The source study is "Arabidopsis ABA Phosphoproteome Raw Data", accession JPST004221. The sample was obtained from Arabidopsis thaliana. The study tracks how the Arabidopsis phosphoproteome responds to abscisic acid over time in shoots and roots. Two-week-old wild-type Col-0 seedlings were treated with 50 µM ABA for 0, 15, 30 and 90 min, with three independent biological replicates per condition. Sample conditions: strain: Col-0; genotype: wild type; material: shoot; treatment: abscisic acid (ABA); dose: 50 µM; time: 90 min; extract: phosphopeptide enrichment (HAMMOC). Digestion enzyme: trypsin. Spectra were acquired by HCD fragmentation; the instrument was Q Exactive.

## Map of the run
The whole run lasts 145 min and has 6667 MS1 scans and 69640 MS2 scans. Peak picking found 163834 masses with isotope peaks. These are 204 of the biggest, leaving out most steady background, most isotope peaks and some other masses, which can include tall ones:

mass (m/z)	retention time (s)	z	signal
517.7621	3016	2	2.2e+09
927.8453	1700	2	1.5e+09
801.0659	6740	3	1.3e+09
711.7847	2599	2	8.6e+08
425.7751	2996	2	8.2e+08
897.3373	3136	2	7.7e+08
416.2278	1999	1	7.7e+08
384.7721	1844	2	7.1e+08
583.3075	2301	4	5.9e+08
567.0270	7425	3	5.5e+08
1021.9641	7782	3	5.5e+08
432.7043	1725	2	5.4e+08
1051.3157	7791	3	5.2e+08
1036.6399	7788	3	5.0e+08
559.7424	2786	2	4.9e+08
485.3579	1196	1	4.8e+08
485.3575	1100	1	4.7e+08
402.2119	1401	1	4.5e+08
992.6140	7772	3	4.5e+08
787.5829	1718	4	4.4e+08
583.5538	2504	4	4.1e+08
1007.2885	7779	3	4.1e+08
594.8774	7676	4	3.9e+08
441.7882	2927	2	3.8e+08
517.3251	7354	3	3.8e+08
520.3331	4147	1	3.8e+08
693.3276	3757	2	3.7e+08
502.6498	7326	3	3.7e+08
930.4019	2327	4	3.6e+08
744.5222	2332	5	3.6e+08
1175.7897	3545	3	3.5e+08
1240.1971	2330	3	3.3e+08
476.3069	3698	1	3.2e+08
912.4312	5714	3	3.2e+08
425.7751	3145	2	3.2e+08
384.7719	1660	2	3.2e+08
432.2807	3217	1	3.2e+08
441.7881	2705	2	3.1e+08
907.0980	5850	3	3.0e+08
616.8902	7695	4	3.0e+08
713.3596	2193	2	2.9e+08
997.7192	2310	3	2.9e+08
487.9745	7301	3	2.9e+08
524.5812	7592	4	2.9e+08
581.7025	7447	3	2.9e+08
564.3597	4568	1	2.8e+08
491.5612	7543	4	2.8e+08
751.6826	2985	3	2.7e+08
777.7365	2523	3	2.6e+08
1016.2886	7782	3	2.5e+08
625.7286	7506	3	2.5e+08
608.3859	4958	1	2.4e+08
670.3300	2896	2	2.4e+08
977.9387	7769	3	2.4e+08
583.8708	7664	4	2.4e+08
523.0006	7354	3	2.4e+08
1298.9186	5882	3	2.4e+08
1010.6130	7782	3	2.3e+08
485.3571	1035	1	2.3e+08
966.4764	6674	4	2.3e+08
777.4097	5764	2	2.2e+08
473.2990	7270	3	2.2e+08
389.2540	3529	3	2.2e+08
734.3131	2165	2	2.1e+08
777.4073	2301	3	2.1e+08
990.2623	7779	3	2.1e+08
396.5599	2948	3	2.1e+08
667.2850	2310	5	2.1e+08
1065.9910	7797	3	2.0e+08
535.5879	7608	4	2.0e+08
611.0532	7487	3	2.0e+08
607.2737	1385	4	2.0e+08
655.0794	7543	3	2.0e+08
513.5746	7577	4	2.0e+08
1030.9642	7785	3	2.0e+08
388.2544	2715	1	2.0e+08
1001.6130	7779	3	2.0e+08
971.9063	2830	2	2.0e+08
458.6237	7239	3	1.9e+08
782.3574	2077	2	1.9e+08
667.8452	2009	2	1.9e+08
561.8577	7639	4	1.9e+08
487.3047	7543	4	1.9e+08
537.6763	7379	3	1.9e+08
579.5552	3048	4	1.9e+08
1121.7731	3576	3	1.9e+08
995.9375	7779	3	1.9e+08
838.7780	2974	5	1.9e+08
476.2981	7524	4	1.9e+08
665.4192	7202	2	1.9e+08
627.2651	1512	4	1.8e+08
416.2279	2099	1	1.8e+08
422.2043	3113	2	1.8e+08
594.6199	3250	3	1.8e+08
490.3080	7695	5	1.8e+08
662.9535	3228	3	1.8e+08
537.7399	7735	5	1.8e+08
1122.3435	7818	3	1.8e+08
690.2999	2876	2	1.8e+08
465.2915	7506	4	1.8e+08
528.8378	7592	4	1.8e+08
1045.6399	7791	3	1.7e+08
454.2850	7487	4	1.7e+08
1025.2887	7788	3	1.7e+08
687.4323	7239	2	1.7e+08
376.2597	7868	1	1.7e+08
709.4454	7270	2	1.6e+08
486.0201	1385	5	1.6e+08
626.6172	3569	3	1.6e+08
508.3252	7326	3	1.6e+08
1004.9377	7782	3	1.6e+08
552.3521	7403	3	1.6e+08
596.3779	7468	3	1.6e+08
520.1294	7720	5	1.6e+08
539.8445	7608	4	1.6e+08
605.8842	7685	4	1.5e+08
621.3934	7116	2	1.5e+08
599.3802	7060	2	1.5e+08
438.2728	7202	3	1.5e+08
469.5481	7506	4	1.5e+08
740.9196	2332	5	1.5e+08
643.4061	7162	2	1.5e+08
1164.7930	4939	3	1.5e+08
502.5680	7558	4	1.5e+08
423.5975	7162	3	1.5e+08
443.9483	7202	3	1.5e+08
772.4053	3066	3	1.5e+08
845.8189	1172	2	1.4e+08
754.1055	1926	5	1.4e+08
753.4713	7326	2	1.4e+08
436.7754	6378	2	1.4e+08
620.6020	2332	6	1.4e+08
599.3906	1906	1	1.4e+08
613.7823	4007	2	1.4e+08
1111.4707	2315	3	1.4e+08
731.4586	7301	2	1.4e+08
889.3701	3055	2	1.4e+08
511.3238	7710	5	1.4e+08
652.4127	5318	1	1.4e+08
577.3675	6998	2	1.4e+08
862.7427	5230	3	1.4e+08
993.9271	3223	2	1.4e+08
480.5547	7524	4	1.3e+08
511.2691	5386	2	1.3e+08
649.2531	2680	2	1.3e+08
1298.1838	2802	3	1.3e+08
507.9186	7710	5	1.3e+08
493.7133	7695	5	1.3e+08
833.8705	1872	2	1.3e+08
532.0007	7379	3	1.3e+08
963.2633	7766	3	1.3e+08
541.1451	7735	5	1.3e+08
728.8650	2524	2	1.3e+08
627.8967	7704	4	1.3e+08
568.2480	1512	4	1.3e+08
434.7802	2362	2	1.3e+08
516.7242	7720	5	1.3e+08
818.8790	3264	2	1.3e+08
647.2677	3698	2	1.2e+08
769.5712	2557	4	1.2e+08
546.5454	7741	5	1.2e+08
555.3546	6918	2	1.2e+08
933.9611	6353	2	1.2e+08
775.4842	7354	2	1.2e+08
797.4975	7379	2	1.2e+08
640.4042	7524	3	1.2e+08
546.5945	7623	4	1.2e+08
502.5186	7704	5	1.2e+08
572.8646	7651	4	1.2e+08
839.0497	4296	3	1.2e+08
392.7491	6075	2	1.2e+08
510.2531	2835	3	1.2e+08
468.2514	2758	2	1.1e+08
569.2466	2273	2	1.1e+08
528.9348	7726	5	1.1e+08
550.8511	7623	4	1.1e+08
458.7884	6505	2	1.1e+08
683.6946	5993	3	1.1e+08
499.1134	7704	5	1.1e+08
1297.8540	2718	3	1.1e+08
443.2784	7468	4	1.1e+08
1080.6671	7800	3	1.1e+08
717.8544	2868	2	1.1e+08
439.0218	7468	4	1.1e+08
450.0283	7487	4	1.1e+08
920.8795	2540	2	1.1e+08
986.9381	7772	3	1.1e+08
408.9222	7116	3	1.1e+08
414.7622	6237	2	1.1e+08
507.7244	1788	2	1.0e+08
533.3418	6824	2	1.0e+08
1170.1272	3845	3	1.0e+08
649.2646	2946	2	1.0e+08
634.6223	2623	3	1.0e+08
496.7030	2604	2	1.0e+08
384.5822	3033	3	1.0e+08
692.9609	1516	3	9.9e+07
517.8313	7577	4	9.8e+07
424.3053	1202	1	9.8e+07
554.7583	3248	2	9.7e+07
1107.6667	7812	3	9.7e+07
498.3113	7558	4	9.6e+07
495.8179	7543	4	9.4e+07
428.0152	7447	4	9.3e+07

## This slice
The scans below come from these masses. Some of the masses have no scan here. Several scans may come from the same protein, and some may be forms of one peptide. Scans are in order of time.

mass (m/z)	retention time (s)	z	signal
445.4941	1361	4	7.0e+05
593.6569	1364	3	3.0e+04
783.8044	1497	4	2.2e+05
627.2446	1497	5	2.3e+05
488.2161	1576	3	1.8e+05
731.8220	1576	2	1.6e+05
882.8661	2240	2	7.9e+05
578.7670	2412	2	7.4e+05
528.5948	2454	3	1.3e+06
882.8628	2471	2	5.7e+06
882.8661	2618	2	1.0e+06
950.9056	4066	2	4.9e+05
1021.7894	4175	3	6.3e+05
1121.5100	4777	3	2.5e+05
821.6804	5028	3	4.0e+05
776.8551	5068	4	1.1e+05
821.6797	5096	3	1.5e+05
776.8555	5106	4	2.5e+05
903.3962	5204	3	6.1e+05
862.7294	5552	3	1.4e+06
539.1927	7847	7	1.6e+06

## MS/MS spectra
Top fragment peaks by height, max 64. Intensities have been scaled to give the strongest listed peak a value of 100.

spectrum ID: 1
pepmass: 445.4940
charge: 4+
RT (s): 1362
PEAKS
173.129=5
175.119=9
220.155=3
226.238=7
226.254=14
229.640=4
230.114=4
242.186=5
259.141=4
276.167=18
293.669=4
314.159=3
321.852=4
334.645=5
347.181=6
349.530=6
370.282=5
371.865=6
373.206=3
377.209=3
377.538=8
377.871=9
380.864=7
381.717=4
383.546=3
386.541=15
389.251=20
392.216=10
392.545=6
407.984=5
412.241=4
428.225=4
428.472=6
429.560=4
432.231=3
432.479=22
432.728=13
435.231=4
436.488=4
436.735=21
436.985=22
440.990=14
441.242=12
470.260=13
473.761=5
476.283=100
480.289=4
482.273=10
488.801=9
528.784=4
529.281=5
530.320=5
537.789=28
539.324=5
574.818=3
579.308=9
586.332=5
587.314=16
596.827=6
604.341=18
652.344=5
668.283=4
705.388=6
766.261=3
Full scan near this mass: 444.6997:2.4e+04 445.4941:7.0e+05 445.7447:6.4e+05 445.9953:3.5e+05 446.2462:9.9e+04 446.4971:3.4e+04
Assigned peaks:
y1 175.119
y2 276.167
y3 389.251
y4 476.283
y5 604.341
y6 705.388
b2 242.186
b3 370.282
b6^2+ 381.717
b8^2+ 473.761
b9^2+ 537.789
b10^3+ 392.545
b11^2+ 652.344
b11^3+ 435.231
y2-NH3 259.141
y4-H2O^2+ 229.640
y5-H2O 586.332
y5-NH3 587.314
y5-H2O^2+ 293.669
b4-H3PO4^2+ 220.155
b6-NH3^2+ 373.206
b9-H3PO4^2+ 488.801
b9-H2O^2+ 528.784
b9-NH3^2+ 529.281
b10-H3PO4^2+ 539.324
b10-H2O^2+ 579.308
precursor-H2O^4+ 440.990
precursor-NH3^4+ 441.242
internal QT 230.114
Putative peptide: KLKS[Phospho]PKPSQTQSLTR (0.95)
From: F5O11.10 (Q9LNA8)

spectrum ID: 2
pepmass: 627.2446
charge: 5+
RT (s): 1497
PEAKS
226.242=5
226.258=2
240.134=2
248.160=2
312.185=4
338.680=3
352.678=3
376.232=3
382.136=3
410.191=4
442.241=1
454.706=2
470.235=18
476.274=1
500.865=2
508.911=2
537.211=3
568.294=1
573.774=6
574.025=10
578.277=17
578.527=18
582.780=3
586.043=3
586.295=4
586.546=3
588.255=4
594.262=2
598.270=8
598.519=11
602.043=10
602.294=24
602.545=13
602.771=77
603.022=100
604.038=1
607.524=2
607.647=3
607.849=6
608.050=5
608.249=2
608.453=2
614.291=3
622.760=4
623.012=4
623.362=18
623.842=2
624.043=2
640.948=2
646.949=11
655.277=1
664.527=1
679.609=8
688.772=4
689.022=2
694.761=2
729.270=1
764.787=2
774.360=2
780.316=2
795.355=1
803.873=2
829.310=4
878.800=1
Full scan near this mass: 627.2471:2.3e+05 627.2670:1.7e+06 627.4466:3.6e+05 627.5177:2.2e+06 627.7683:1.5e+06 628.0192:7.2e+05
Assigned peaks:
y2 248.160
y7^2+ 454.706
y24^5+ 574.025
b3 382.136
b9^2+ 537.211
b11^2+ 655.277
precursor-H3PO4^5+ 607.647
precursor-NH3^5+ 623.842
precursor-H3PO4^5+ isotope 607.849
precursor-H3PO4^5+ 2nd isotope 608.050
precursor-H3PO4^5+ 3rd isotope 608.249
precursor-NH3^5+ isotope 624.043
Putative peptide: HEDFKDDADVHESQSSS[Phospho]DDHHC[Carbamidomethyl]PETK (0.15); or HEDFKDDADVHESQSS[Phospho]SDDHHC[Carbamidomethyl]PETK (0.15); or HEDFKDDADVHESQS[Phospho]SSDDHHC[Carbamidomethyl]PETK (0.15); or HEDFKDDADVHES[Phospho]QSSSDDHHC[Carbamidomethyl]PETK (0.10)
Same sequence; the site is what is uncertain.
From: Protein SCAR2 (SCAR2, Q5XPJ9), if the peptide is right

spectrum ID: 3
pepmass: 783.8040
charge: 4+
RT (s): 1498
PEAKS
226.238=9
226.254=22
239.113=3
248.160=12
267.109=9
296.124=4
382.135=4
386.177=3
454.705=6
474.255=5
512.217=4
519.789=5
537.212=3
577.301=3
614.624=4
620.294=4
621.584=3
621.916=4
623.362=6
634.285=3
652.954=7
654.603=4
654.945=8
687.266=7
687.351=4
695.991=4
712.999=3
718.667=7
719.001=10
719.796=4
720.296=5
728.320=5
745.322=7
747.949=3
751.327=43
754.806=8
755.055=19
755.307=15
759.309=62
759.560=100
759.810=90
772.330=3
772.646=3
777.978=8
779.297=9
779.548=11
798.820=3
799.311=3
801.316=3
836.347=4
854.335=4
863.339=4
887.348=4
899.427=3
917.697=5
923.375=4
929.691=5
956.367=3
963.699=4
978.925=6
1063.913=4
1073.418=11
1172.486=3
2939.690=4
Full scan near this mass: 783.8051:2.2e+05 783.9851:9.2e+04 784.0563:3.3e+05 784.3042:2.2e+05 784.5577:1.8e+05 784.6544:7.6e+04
Assigned peaks:
y2 248.160
y4 474.255
y5 634.285
y6^2+ 386.177
y7^2+ 454.705
y8^2+ 512.217
y17^3+ 687.266
y23^3+ 917.697
b2 267.109
b3 382.135
b6 772.330
b7 887.348
b9 1073.418
b9^2+ 537.212
b10 1172.486
b12^2+ 719.796
y14-H3PO4^2+ 798.820
y15-H3PO4^2+ 863.339
b6-NH3 755.307
b13-NH3^2+ 754.806
b19-H3PO4^2+ 1063.913
a2 239.113
precursor-H3PO4^4+ 759.309
precursor-H2O^4+ 779.297
precursor-NH3^4+ 779.548
b12^2+ isotope 720.296
precursor-H3PO4^4+ isotope 759.560
precursor-H3PO4^4+ 2nd isotope 759.810
Putative peptide: HEDFKDDADVHESQS[Phospho]SSDDHHC[Carbamidomethyl]PETK (0.40); or HEDFKDDADVHESQSS[Phospho]SDDHHC[Carbamidomethyl]PETK (0.30); or HEDFKDDADVHESQSSS[Phospho]DDHHC[Carbamidomethyl]PETK (0.25); or HEDFKDDADVHES[Phospho]QSSSDDHHC[Carbamidomethyl]PETK (0.05)
Same sequence; the site is what is uncertain.
From: Protein SCAR2 (SCAR2, Q5XPJ9)

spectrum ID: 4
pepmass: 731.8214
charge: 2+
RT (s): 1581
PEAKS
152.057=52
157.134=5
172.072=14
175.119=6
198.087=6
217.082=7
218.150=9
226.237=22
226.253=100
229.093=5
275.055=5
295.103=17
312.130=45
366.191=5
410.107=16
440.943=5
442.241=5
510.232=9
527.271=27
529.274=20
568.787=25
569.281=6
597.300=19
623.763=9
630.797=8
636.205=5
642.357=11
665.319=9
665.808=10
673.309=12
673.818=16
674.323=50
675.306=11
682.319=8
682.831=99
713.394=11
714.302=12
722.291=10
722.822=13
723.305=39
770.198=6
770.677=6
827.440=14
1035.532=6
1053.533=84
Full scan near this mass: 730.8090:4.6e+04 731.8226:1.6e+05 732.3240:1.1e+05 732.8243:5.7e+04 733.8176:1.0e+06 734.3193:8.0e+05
Assigned peaks:
y2 218.150
y4 442.241
y5 529.274
y6 642.357
y7 713.394
y8 827.440
y10 1053.533
y10^2+ 527.271
b2 172.072
b3 229.093
b4 410.107
b6 636.205
y10-H2O 1035.532
y11-H3PO4^2+ 568.787
y12-H3PO4^2+ 597.300
b4-H3PO4 312.130
precursor-H3PO4^2+ 682.831
precursor-H2O^2+ 722.822
precursor-NH3^2+ 723.305
Putative peptide: NGGT[Phospho]PENALSSHAK (0.99)
From: Protein SCAR2 (SCAR2, Q5XPJ9)

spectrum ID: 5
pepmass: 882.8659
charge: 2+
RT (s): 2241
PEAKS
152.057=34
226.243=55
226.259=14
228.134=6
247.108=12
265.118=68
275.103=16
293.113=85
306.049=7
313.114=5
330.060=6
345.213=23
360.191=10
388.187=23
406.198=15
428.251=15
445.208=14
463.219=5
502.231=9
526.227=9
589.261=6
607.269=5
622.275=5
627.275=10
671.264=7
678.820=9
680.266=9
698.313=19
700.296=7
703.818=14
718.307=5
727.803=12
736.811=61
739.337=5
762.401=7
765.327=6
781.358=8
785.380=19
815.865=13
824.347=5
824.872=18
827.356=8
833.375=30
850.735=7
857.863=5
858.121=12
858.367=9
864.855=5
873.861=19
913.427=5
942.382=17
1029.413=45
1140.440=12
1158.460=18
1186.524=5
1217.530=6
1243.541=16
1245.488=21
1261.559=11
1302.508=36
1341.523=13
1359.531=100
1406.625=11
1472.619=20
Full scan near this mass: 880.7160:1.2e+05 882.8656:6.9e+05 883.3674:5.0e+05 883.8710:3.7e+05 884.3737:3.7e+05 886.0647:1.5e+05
Assigned peaks:
y3 345.213
y4 526.227
y5 627.275
y6 698.313
y7 827.356
y8 942.382
y9 1029.413
y10 1158.460
y11 1245.488
y12 1302.508
y13 1359.531
y13^2+ 680.266
y14 1472.619
y14^2+ 736.811
b2 293.113
b3 406.198
b4 463.219
b6 607.269
y4-H3PO4 428.251
y10-H2O 1140.440
y13-H3PO4 1261.559
y13-H2O 1341.523
y13-H2O^2+ 671.264
y14-H2O^2+ 727.803
b2-H2O 275.103
b3-H2O 388.187
b4-H2O 445.208
b5-H2O 502.231
b6-H2O 589.261
b7-H2O 718.307
a2 265.118
precursor-H2O^2+ 873.861
internal LGG 228.134
Putative peptide: EYLGGSESDEATT[Phospho]PTK (0.95)
From: At1g21000/F9H16_1 (At1g21000, Q93V70)

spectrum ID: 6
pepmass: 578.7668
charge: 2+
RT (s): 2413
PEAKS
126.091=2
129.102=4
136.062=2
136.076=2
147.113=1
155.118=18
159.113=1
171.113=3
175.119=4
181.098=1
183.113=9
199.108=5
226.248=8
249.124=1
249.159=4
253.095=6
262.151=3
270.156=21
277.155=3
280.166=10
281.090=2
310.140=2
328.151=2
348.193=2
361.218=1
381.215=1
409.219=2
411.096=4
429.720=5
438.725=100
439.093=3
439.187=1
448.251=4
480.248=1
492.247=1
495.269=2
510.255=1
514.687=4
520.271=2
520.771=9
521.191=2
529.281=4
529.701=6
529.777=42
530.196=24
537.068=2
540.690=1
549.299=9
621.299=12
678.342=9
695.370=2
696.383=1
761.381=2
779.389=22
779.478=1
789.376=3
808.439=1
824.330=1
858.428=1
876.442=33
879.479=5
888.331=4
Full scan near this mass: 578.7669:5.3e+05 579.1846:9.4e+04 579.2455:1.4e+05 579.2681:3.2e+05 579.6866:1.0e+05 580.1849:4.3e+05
Assigned peaks:
y1 175.119
y2 262.151
y3 361.218
y4 448.251
y5 549.299
y6 678.342
y7 779.389
y8 876.442
y8^2+ 438.725
y9^2+ 495.269
b2 281.090
y7-H2O 761.381
y8-H2O 858.428
y8-H2O^2+ 429.720
b2-H3PO4 183.113
b3-H3PO4 280.166
b4-H3PO4 381.215
b5-H3PO4 510.255
a2 253.095
precursor-H3PO4^2+ 529.777
internal PT-CO 171.113
internal PT-H2O 181.098
internal PT 199.108
internal PTE-H2O 310.140
internal PTE 328.151
Putative peptide: S[Phospho]LPTETSVSR (0.99)
From: At1g10020 (At1g10020, O80593)

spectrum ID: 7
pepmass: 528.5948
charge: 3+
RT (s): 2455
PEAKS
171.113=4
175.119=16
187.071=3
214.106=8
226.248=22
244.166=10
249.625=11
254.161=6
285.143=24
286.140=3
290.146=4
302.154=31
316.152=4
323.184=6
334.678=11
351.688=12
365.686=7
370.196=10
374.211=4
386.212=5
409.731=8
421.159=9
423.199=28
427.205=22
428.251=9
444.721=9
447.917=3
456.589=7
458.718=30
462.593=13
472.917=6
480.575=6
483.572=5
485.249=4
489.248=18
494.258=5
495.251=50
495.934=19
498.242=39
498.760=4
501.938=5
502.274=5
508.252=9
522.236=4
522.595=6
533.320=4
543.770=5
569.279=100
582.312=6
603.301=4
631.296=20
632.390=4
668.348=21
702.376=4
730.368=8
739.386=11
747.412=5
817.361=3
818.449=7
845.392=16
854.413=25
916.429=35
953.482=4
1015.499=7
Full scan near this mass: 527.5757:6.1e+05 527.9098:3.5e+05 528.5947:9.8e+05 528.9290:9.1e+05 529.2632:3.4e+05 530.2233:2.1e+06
Assigned peaks:
y1 175.119
y2 290.146
y3 427.205
y3^2+ 214.106
y4 498.242
y4^2+ 249.625
y5 569.279
y5^2+ 285.143
y6 668.348
y6^2+ 334.678
y7 739.386
y7^2+ 370.196
y8 854.413
y9 953.482
y11^2+ 582.312
b2 254.161
b3 421.159
b5 631.296
b5^2+ 316.152
b6 730.368
b6^2+ 365.686
b7 845.392
b7^2+ 423.199
b8 916.429
b8^2+ 458.718
b9 1015.499
b9^2+ 508.252
b10^2+ 543.770
b3-H3PO4 323.184
b5-H3PO4 533.320
b6-H3PO4 632.390
b7-H3PO4 747.412
b7-H3PO4^2+ 374.211
b8-H3PO4 818.449
b8-H3PO4^2+ 409.731
a5 603.301
precursor-H3PO4^3+ 495.934
precursor-H2O^3+ 522.595
internal AV 171.113
internal DA 187.071
internal VDA 286.140
Putative peptide: PRS[Phospho]PLVDAVAAHDR (0.99)
From: Protein SCAR2 (SCAR2, Q5XPJ9)

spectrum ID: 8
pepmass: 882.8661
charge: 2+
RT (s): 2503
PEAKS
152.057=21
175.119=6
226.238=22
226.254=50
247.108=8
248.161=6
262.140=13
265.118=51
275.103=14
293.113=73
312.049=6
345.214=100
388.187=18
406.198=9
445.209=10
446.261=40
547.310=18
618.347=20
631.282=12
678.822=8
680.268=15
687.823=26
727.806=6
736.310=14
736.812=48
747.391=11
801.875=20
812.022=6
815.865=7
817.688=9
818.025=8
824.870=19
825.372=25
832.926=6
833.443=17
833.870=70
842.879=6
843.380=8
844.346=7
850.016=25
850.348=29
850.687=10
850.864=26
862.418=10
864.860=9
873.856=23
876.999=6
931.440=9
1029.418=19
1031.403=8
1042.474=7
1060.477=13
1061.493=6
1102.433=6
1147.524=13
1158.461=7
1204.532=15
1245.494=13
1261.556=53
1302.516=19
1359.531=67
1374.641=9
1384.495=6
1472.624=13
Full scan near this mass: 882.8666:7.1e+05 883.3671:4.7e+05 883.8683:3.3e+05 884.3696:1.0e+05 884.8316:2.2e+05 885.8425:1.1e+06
Same precursor as scan 5, but 4 min later. A modification may sit on another residue here, which would move the fragments between the two sites. The peaks in common include scan 5's y9, y10, y11, y12, y13, y13^2+, y14 and y14^2+.
Assigned peaks:
y2 248.161
y3 345.214
y4 446.261
y5 547.310
y6 618.347
y7 747.391
y8 862.418
y9 1029.418
y10 1158.461
y11 1245.494
y12 1302.516
y13 1359.531
y13^2+ 680.268
y14 1472.624
y14^2+ 736.812
b2 293.113
b3 406.198
b7 736.310
y9-H3PO4 931.440
y10-H3PO4 1060.477
y11-H3PO4 1147.524
y12-H3PO4 1204.532
y13-H3PO4 1261.556
y13-H3PO4^2+ 631.282
y14-H3PO4 1374.641
y14-H3PO4^2+ 687.823
y14-H2O^2+ 727.806
b2-H2O 275.103
b3-H2O 388.187
b4-H2O 445.209
a2 265.118
precursor-H3PO4^2+ 833.870
precursor-H2O^2+ 873.856
Putative peptide: EYLGGSES[Phospho]DEATTPTK (0.99)
From: At1g21000/F9H16_1 (At1g21000, Q93V70)

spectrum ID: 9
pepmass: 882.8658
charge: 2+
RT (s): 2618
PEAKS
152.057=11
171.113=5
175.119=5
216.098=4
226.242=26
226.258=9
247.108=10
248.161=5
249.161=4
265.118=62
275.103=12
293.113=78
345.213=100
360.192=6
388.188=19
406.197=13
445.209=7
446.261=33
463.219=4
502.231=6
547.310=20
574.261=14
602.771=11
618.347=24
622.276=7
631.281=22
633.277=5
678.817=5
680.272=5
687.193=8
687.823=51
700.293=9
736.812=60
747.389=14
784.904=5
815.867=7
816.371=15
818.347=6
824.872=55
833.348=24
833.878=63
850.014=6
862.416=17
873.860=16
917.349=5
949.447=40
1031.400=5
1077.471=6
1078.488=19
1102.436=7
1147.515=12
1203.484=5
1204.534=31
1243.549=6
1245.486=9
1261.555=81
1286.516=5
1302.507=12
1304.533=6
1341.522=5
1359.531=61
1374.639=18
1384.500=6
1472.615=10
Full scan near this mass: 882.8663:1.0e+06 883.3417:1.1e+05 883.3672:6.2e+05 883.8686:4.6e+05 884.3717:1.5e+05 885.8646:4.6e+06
Same precursor as scan 5, but 6 min later. A modification may sit on another residue here, which would move the fragments between the two sites. Shared peaks include that scan's b4, y3, y11, y12, y13, y13^2+, y14 and y14^2+.
Assigned peaks:
y2 248.161
y3 345.213
y4 446.261
y5 547.310
y6 618.347
y7 747.389
y8 862.416
y9 949.447
y10 1078.488
y11 1245.486
y12 1302.507
y13 1359.531
y13^2+ 680.272
y14 1472.615
y14^2+ 736.812
y15^2+ 818.347
b2 293.113
b3 406.197
b4 463.219
y11-H3PO4 1147.515
y11-H3PO4^2+ 574.261
y12-H3PO4 1204.534
y12-H3PO4^2+ 602.771
y13-H3PO4 1261.555
y13-H2O 1341.522
y13-H3PO4^2+ 631.281
y14-H3PO4 1374.639
y14-H3PO4^2+ 687.823
b2-H2O 275.103
b3-H2O 388.188
b4-H2O 445.209
b5-H2O 502.231
a2 265.118
precursor-H3PO4^2+ 833.878
precursor-H2O^2+ 873.860
internal LG 171.113
Putative peptide: EYLGGS[Phospho]ESDEATTPTK (0.99)
From: At1g21000/F9H16_1 (At1g21000, Q93V70)

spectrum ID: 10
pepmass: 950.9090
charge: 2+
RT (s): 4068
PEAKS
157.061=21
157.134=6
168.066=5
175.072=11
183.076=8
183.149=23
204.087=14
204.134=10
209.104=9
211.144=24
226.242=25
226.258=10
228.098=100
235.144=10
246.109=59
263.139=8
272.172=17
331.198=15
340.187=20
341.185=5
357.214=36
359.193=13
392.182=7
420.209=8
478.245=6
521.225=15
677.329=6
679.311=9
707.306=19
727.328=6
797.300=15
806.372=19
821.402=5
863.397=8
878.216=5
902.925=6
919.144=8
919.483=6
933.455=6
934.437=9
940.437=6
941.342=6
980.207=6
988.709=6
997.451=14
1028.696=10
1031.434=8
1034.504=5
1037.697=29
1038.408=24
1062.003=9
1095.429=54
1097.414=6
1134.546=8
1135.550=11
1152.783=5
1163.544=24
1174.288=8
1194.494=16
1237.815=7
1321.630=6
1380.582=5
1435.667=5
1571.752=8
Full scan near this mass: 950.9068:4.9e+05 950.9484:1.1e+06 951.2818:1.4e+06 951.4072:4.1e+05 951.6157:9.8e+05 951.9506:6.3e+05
Assigned peaks:
y2 272.172
y6 797.300
y9 1038.408
y10 1095.429
y11 1194.494
y12 1380.582
b2 263.139
b3 392.182
b4 521.225
b5 707.306
b6 806.372
b7 863.397
y9-H3PO4 940.437
y10-H3PO4 997.451
y10-CH4SO 1031.434
a2 235.144
a5 679.311
Putative peptide: YVEEWVGPGSPM[Oxidation]NS[Phospho]PR (0.90)
From: tRNA (carboxymethyluridine(34)-5-O)-methyltransferase (TRM9, Q94A09)

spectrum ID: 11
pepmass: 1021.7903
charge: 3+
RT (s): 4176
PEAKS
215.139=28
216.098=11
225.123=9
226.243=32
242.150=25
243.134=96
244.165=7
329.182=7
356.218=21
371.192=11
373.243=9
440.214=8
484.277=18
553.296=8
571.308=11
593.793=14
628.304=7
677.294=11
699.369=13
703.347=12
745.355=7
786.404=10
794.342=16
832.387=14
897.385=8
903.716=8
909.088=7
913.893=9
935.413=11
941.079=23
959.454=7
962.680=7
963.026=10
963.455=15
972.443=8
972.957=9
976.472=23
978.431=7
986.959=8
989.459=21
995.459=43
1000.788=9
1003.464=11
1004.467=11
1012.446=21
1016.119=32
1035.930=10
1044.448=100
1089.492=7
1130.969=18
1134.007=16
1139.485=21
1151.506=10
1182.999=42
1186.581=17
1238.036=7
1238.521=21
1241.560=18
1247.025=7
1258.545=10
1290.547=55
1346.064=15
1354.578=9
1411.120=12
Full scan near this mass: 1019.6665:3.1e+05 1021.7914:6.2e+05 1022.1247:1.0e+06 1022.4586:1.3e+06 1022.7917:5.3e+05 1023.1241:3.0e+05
Assigned peaks: none
Putative peptide: no reliable match

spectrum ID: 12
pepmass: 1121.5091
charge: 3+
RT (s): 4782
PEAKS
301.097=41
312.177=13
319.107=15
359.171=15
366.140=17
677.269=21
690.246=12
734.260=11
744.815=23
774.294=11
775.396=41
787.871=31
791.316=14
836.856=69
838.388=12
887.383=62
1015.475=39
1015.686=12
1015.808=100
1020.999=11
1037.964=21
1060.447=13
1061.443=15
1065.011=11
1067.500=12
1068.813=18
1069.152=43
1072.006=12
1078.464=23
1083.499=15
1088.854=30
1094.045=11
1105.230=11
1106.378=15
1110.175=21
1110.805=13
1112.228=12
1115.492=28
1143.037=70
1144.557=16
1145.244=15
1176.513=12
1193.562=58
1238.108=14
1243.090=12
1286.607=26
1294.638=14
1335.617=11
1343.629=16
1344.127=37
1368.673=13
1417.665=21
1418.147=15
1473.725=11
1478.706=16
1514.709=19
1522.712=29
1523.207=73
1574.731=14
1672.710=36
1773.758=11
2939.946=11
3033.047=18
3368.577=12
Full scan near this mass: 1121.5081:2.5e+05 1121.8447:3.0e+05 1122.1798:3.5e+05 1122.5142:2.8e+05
Assigned peaks:
y2 312.177
y6 775.396
y13^2+ 744.815
y15 1672.710
y15^2+ 836.856
y16 1773.758
y16^2+ 887.383
y19^2+ 1037.964
y21^2+ 1143.037
y22^2+ 1193.562
y23^2+ 1243.090
y24^2+ 1286.607
y25^2+ 1343.629
y28^2+ 1522.712
y28^3+ 1015.475
y29^3+ 1068.813
b3 319.107
b6 677.269
b7 791.316
b10 1078.464
y15-H3PO4 1574.731
y15-H3PO4^2+ 787.871
y16-H3PO4^2+ 838.388
y21-H3PO4^2+ 1094.045
y25-H3PO4^2+ 1294.638
y28-H3PO4^2+ 1473.725
b3-H2O 301.097
b7-NH3 774.294
b10-H2O 1060.447
b10-NH3 1061.443
precursor-H3PO4^3+ 1088.854
internal PNF 359.171
y28^3+ isotope 1015.808
y29^3+ isotope 1069.152
y25^2+ isotope 1344.127
y28^2+ isotope 1523.207
Putative peptide: GTC[Carbamidomethyl]PNFNSVTPISTITPSPTSSSSS[Phospho]PQTHHR (0.50); or GTC[Carbamidomethyl]PNFNSVTPISTITPSPTSSS[Phospho]SSPQTHHR (0.10); or GTC[Carbamidomethyl]PNFNSVTPISTITPSPTS[Phospho]SSSSPQTHHR (0.10); or GTC[Carbamidomethyl]PNFNSVTPISTITPSPTSS[Phospho]SSSPQTHHR (0.10)
Same sequence; the site is what is uncertain.
From: F5O11.10 (Q9LNA8), if the peptide is right

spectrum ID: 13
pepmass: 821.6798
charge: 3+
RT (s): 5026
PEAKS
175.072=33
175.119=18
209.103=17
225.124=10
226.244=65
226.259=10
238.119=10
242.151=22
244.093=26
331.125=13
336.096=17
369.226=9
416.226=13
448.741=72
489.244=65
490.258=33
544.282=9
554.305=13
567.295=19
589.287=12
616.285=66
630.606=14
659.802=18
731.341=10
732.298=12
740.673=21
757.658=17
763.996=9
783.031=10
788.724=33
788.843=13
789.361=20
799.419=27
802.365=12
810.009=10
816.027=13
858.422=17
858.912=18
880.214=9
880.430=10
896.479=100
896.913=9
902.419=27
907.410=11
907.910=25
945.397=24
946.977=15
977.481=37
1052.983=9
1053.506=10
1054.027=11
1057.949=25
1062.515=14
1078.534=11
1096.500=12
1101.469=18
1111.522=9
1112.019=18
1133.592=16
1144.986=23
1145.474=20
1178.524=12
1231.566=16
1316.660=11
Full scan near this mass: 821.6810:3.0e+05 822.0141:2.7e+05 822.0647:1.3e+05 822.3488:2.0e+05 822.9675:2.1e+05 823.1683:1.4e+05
Assigned peaks:
y1 175.119
y4 589.287
y6 799.419
y7 896.479
y7^2+ 448.741
y10 1231.566
y10^2+ 616.285
y11^2+ 659.802
y16^2+ 907.410
y19^2+ 1057.949
y20^2+ 1101.469
y21^2+ 1144.986
b2 175.072
y8-H3PO4^2+ 490.258
y10-H3PO4 1133.592
y10-H3PO4^2+ 567.295
y16-H3PO4^2+ 858.422
b3-H2O 244.093
b4-H2O 331.125
internal PGT[Phospho] 336.096
Putative peptide: SSSSGDEGGFSFSPGT[Phospho]PPIYNHR (0.99)
From: At1g21000/F9H16_1 (At1g21000, Q93V70)

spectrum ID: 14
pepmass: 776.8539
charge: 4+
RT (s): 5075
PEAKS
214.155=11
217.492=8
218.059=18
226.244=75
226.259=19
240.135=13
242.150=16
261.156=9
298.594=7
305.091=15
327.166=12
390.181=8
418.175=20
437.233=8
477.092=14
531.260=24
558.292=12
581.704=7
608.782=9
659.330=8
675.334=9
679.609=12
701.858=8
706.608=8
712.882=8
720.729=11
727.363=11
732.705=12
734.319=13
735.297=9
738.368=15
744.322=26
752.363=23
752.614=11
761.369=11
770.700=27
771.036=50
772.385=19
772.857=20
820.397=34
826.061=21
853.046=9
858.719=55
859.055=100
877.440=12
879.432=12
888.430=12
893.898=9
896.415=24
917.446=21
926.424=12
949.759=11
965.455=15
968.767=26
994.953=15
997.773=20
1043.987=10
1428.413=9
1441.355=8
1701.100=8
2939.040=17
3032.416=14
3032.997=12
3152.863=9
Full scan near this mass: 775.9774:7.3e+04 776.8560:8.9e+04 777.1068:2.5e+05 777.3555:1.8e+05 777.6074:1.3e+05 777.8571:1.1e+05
Assigned peaks:
y2 261.156
y5 558.292
y6 659.330
y11^2+ 608.782
y14^2+ 772.385
y23^3+ 858.719
y24^3+ 896.415
y25^3+ 949.759
y26^3+ 968.767
y27^3+ 997.773
b4 418.175
b5 531.260
b3-H2O 240.135
a4 390.181
precursor-H3PO4^4+ 752.363
internal SGC[Carbamidomethyl] 305.091
precursor-H3PO4^4+ isotope 752.614
y23^3+ isotope 859.055
Putative peptide: LSGC[Carbamidomethyl]LPSTS[Phospho]SFKSELVDSM[Oxidation]SHVTPEANK (0.25); or LSGC[Carbamidomethyl]LPS[Phospho]TSSFKSELVDSM[Oxidation]SHVTPEANK (0.20); or LSGC[Carbamidomethyl]LPSTSS[Phospho]FKSELVDSM[Oxidation]SHVTPEANK (0.20); or LSGC[Carbamidomethyl]LPSTSSFKS[Phospho]ELVDSM[Oxidation]SHVTPEANK (0.10)
Same sequence; the site is what is uncertain.
From: Protein SCAR2 (SCAR2, Q5XPJ9), if the peptide is right

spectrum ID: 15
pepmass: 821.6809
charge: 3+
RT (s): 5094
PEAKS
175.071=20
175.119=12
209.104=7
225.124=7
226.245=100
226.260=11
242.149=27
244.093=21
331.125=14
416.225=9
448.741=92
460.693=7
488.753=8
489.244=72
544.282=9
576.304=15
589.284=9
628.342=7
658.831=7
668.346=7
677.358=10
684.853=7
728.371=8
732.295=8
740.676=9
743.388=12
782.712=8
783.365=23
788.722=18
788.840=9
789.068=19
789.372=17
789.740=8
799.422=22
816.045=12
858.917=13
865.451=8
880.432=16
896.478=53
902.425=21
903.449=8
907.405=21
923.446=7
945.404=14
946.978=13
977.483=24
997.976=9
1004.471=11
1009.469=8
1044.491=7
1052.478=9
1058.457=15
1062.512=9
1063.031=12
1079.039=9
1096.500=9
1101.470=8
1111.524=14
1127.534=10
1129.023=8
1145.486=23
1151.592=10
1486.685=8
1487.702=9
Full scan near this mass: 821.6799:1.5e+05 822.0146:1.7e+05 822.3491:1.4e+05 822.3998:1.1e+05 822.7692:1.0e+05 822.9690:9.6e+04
Same precursor as scan 13. A modification may sit on another residue here, which would move the fragments between the two sites. Shared peaks include scan 13's b2, y1, y4, y6, y7, y7^2+, y16^2+ and y20^2+.
Assigned peaks:
y1 175.119
y4 589.284
y6 799.422
y7 896.478
y7^2+ 448.741
y10 1151.592
y10^2+ 576.304
y16^2+ 907.405
y20^2+ 1101.470
b2 175.071
y20-H3PO4^2+ 1052.478
b3-H2O 244.093
b4-H2O 331.125
Putative peptide: SSSSGDEGGFSFS[Phospho]PGTPPIYNHR (0.80); or SSSSGDEGGFS[Phospho]FSPGTPPIYNHR (0.10)
Same sequence; the site is what is uncertain.
From: At1g21000/F9H16_1 (At1g21000, Q93V70)

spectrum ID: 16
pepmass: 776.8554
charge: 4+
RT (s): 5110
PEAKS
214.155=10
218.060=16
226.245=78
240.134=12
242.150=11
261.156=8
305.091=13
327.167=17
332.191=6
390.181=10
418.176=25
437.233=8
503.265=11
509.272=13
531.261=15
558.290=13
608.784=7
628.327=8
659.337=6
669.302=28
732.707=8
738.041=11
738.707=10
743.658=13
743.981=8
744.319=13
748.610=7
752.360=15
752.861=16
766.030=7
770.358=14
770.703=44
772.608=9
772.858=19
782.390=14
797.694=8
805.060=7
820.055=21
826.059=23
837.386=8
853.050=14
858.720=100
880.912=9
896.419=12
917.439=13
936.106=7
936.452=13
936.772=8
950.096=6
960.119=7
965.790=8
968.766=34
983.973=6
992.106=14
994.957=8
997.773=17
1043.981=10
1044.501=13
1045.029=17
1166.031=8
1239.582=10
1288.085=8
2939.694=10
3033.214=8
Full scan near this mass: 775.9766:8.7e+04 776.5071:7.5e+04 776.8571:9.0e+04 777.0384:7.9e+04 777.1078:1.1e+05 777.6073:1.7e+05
Assigned peaks:
y2 261.156
y3 332.191
y5 558.290
y6 659.337
y11^2+ 608.784
y23^3+ 858.720
y24^3+ 896.419
y26^3+ 968.766
y27^3+ 997.773
b4 418.176
b5 531.261
b3-H2O 240.134
a4 390.181
a5 503.265
precursor-H3PO4^4+ 752.360
internal SGC[Carbamidomethyl] 305.091
Putative peptide: LSGC[Carbamidomethyl]LPSTS[Phospho]SFKSELVDSM[Oxidation]SHVTPEANK (0.20); or LSGC[Carbamidomethyl]LPSTSS[Phospho]FKSELVDSM[Oxidation]SHVTPEANK (0.20); or LSGC[Carbamidomethyl]LPS[Phospho]TSSFKSELVDSM[Oxidation]SHVTPEANK (0.20); or LSGC[Carbamidomethyl]LPSTSSFKS[Phospho]ELVDSM[Oxidation]SHVTPEANK (0.15)
Same sequence; the site is what is uncertain.
From: Protein SCAR2 (SCAR2, Q5XPJ9), if the peptide is right

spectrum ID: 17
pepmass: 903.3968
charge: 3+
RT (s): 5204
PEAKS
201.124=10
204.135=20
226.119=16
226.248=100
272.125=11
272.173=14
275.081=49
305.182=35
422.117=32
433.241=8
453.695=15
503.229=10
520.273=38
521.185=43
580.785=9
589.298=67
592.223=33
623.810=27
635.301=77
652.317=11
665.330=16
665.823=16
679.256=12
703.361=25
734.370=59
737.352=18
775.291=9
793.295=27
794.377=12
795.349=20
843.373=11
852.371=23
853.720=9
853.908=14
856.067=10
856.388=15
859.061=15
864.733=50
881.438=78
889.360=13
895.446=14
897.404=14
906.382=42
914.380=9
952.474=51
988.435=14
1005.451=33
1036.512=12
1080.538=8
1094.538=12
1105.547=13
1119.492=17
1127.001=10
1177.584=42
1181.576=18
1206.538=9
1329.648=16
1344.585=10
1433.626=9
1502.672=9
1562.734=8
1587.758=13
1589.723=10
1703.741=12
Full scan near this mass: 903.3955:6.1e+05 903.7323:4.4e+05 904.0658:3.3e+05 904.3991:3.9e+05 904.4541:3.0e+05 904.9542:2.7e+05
Assigned peaks:
y2 204.135
y3 305.182
y4 433.241
y5 520.273
y6 635.301
y7 734.370
y8 881.438
y9 952.474
y10 1080.538
y11 1177.584
y11^2+ 589.298
y12 1344.585
y15^2+ 795.349
y16 1703.741
y16^2+ 852.371
b2 275.081
b3 422.117
b4 521.185
b5 592.223
b6 679.256
b7 793.295
b8 906.382
b9 1005.451
b10 1119.492
y11-NH3^2+ 580.785
y12-H3PO4^2+ 623.810
b7-H2O 775.291
b8-NH3 889.360
b14-H3PO4 1433.626
internal PQ 226.119
Putative peptide: NC[Carbamidomethyl]M[Oxidation]VASNLVNSGTS[Phospho]PQAFVDSQTGK (0.98)
From: Protein SCAR2 (SCAR2, Q5XPJ9)

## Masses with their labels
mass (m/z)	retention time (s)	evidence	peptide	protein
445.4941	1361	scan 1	KLKS[Phospho]PKPSQTQSLTR	F5O11.10 (Q9LNA8)
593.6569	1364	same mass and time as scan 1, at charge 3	KLKS[Phospho]PKPSQTQSLTR	F5O11.10 (Q9LNA8)
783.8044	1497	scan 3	HEDFKDDADVHESQS[Phospho]SSDDHHC[Carbamidomethyl]PETK (site uncertain)	SCAR2
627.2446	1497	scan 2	HEDFKDDADVHESQSSS[Phospho]DDHHC[Carbamidomethyl]PETK (only a guess)	SCAR2, if the peptide is right
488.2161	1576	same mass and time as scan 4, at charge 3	NGGT[Phospho]PENALSSHAK	SCAR2
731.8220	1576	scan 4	NGGT[Phospho]PENALSSHAK	SCAR2
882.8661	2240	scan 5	EYLGGSESDEATT[Phospho]PTK	At1g21000/F9H16_1 (Q93V70)
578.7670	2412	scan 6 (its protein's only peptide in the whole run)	S[Phospho]LPTETSVSR	At1g10020 (O80593) (rests on one peptide)
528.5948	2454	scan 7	PRS[Phospho]PLVDAVAAHDR	SCAR2
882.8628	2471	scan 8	EYLGGSES[Phospho]DEATTPTK	At1g21000/F9H16_1 (Q93V70)
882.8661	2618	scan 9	EYLGGS[Phospho]ESDEATTPTK	At1g21000/F9H16_1 (Q93V70)
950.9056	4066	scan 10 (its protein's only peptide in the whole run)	YVEEWVGPGSPM[Oxidation]NS[Phospho]PR	TRM9 (rests on one peptide)
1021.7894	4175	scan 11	unassigned	-
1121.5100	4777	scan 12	GTC[Carbamidomethyl]PNFNSVTPISTITPSPTSSSSS[Phospho]PQTHHR (only a guess)	F5O11.10 (Q9LNA8), if the peptide is right
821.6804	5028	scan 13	SSSSGDEGGFSFSPGT[Phospho]PPIYNHR	At1g21000/F9H16_1 (Q93V70)
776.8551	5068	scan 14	LSGC[Carbamidomethyl]LPSTS[Phospho]SFKSELVDSM[Oxidation]SHVTPEANK (only a guess)	SCAR2, if the peptide is right
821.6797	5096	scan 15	SSSSGDEGGFSFS[Phospho]PGTPPIYNHR (site uncertain)	At1g21000/F9H16_1 (Q93V70)
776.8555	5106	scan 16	LSGC[Carbamidomethyl]LPSTS[Phospho]SFKSELVDSM[Oxidation]SHVTPEANK (only a guess)	SCAR2, if the peptide is right
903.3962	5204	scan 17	NC[Carbamidomethyl]M[Oxidation]VASNLVNSGTS[Phospho]PQAFVDSQTGK	SCAR2
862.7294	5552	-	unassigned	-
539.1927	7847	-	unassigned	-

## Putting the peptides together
- Scans 3, 4, 7 and 17: 4 peptides of Protein SCAR2 (SCAR2, Q5XPJ9). These scans cover residues 199-212, 618-642, 1204-1229 and 1302-1315 of its 1399 residues. Scans 2, 14 and 16 may belong here too.
- Scans 5, 8, 9, 13 and 15: 2 peptides of At1g21000/F9H16_1 (At1g21000, Q93V70). These scans cover residues 163-178 and 210-232 of its 246 residues.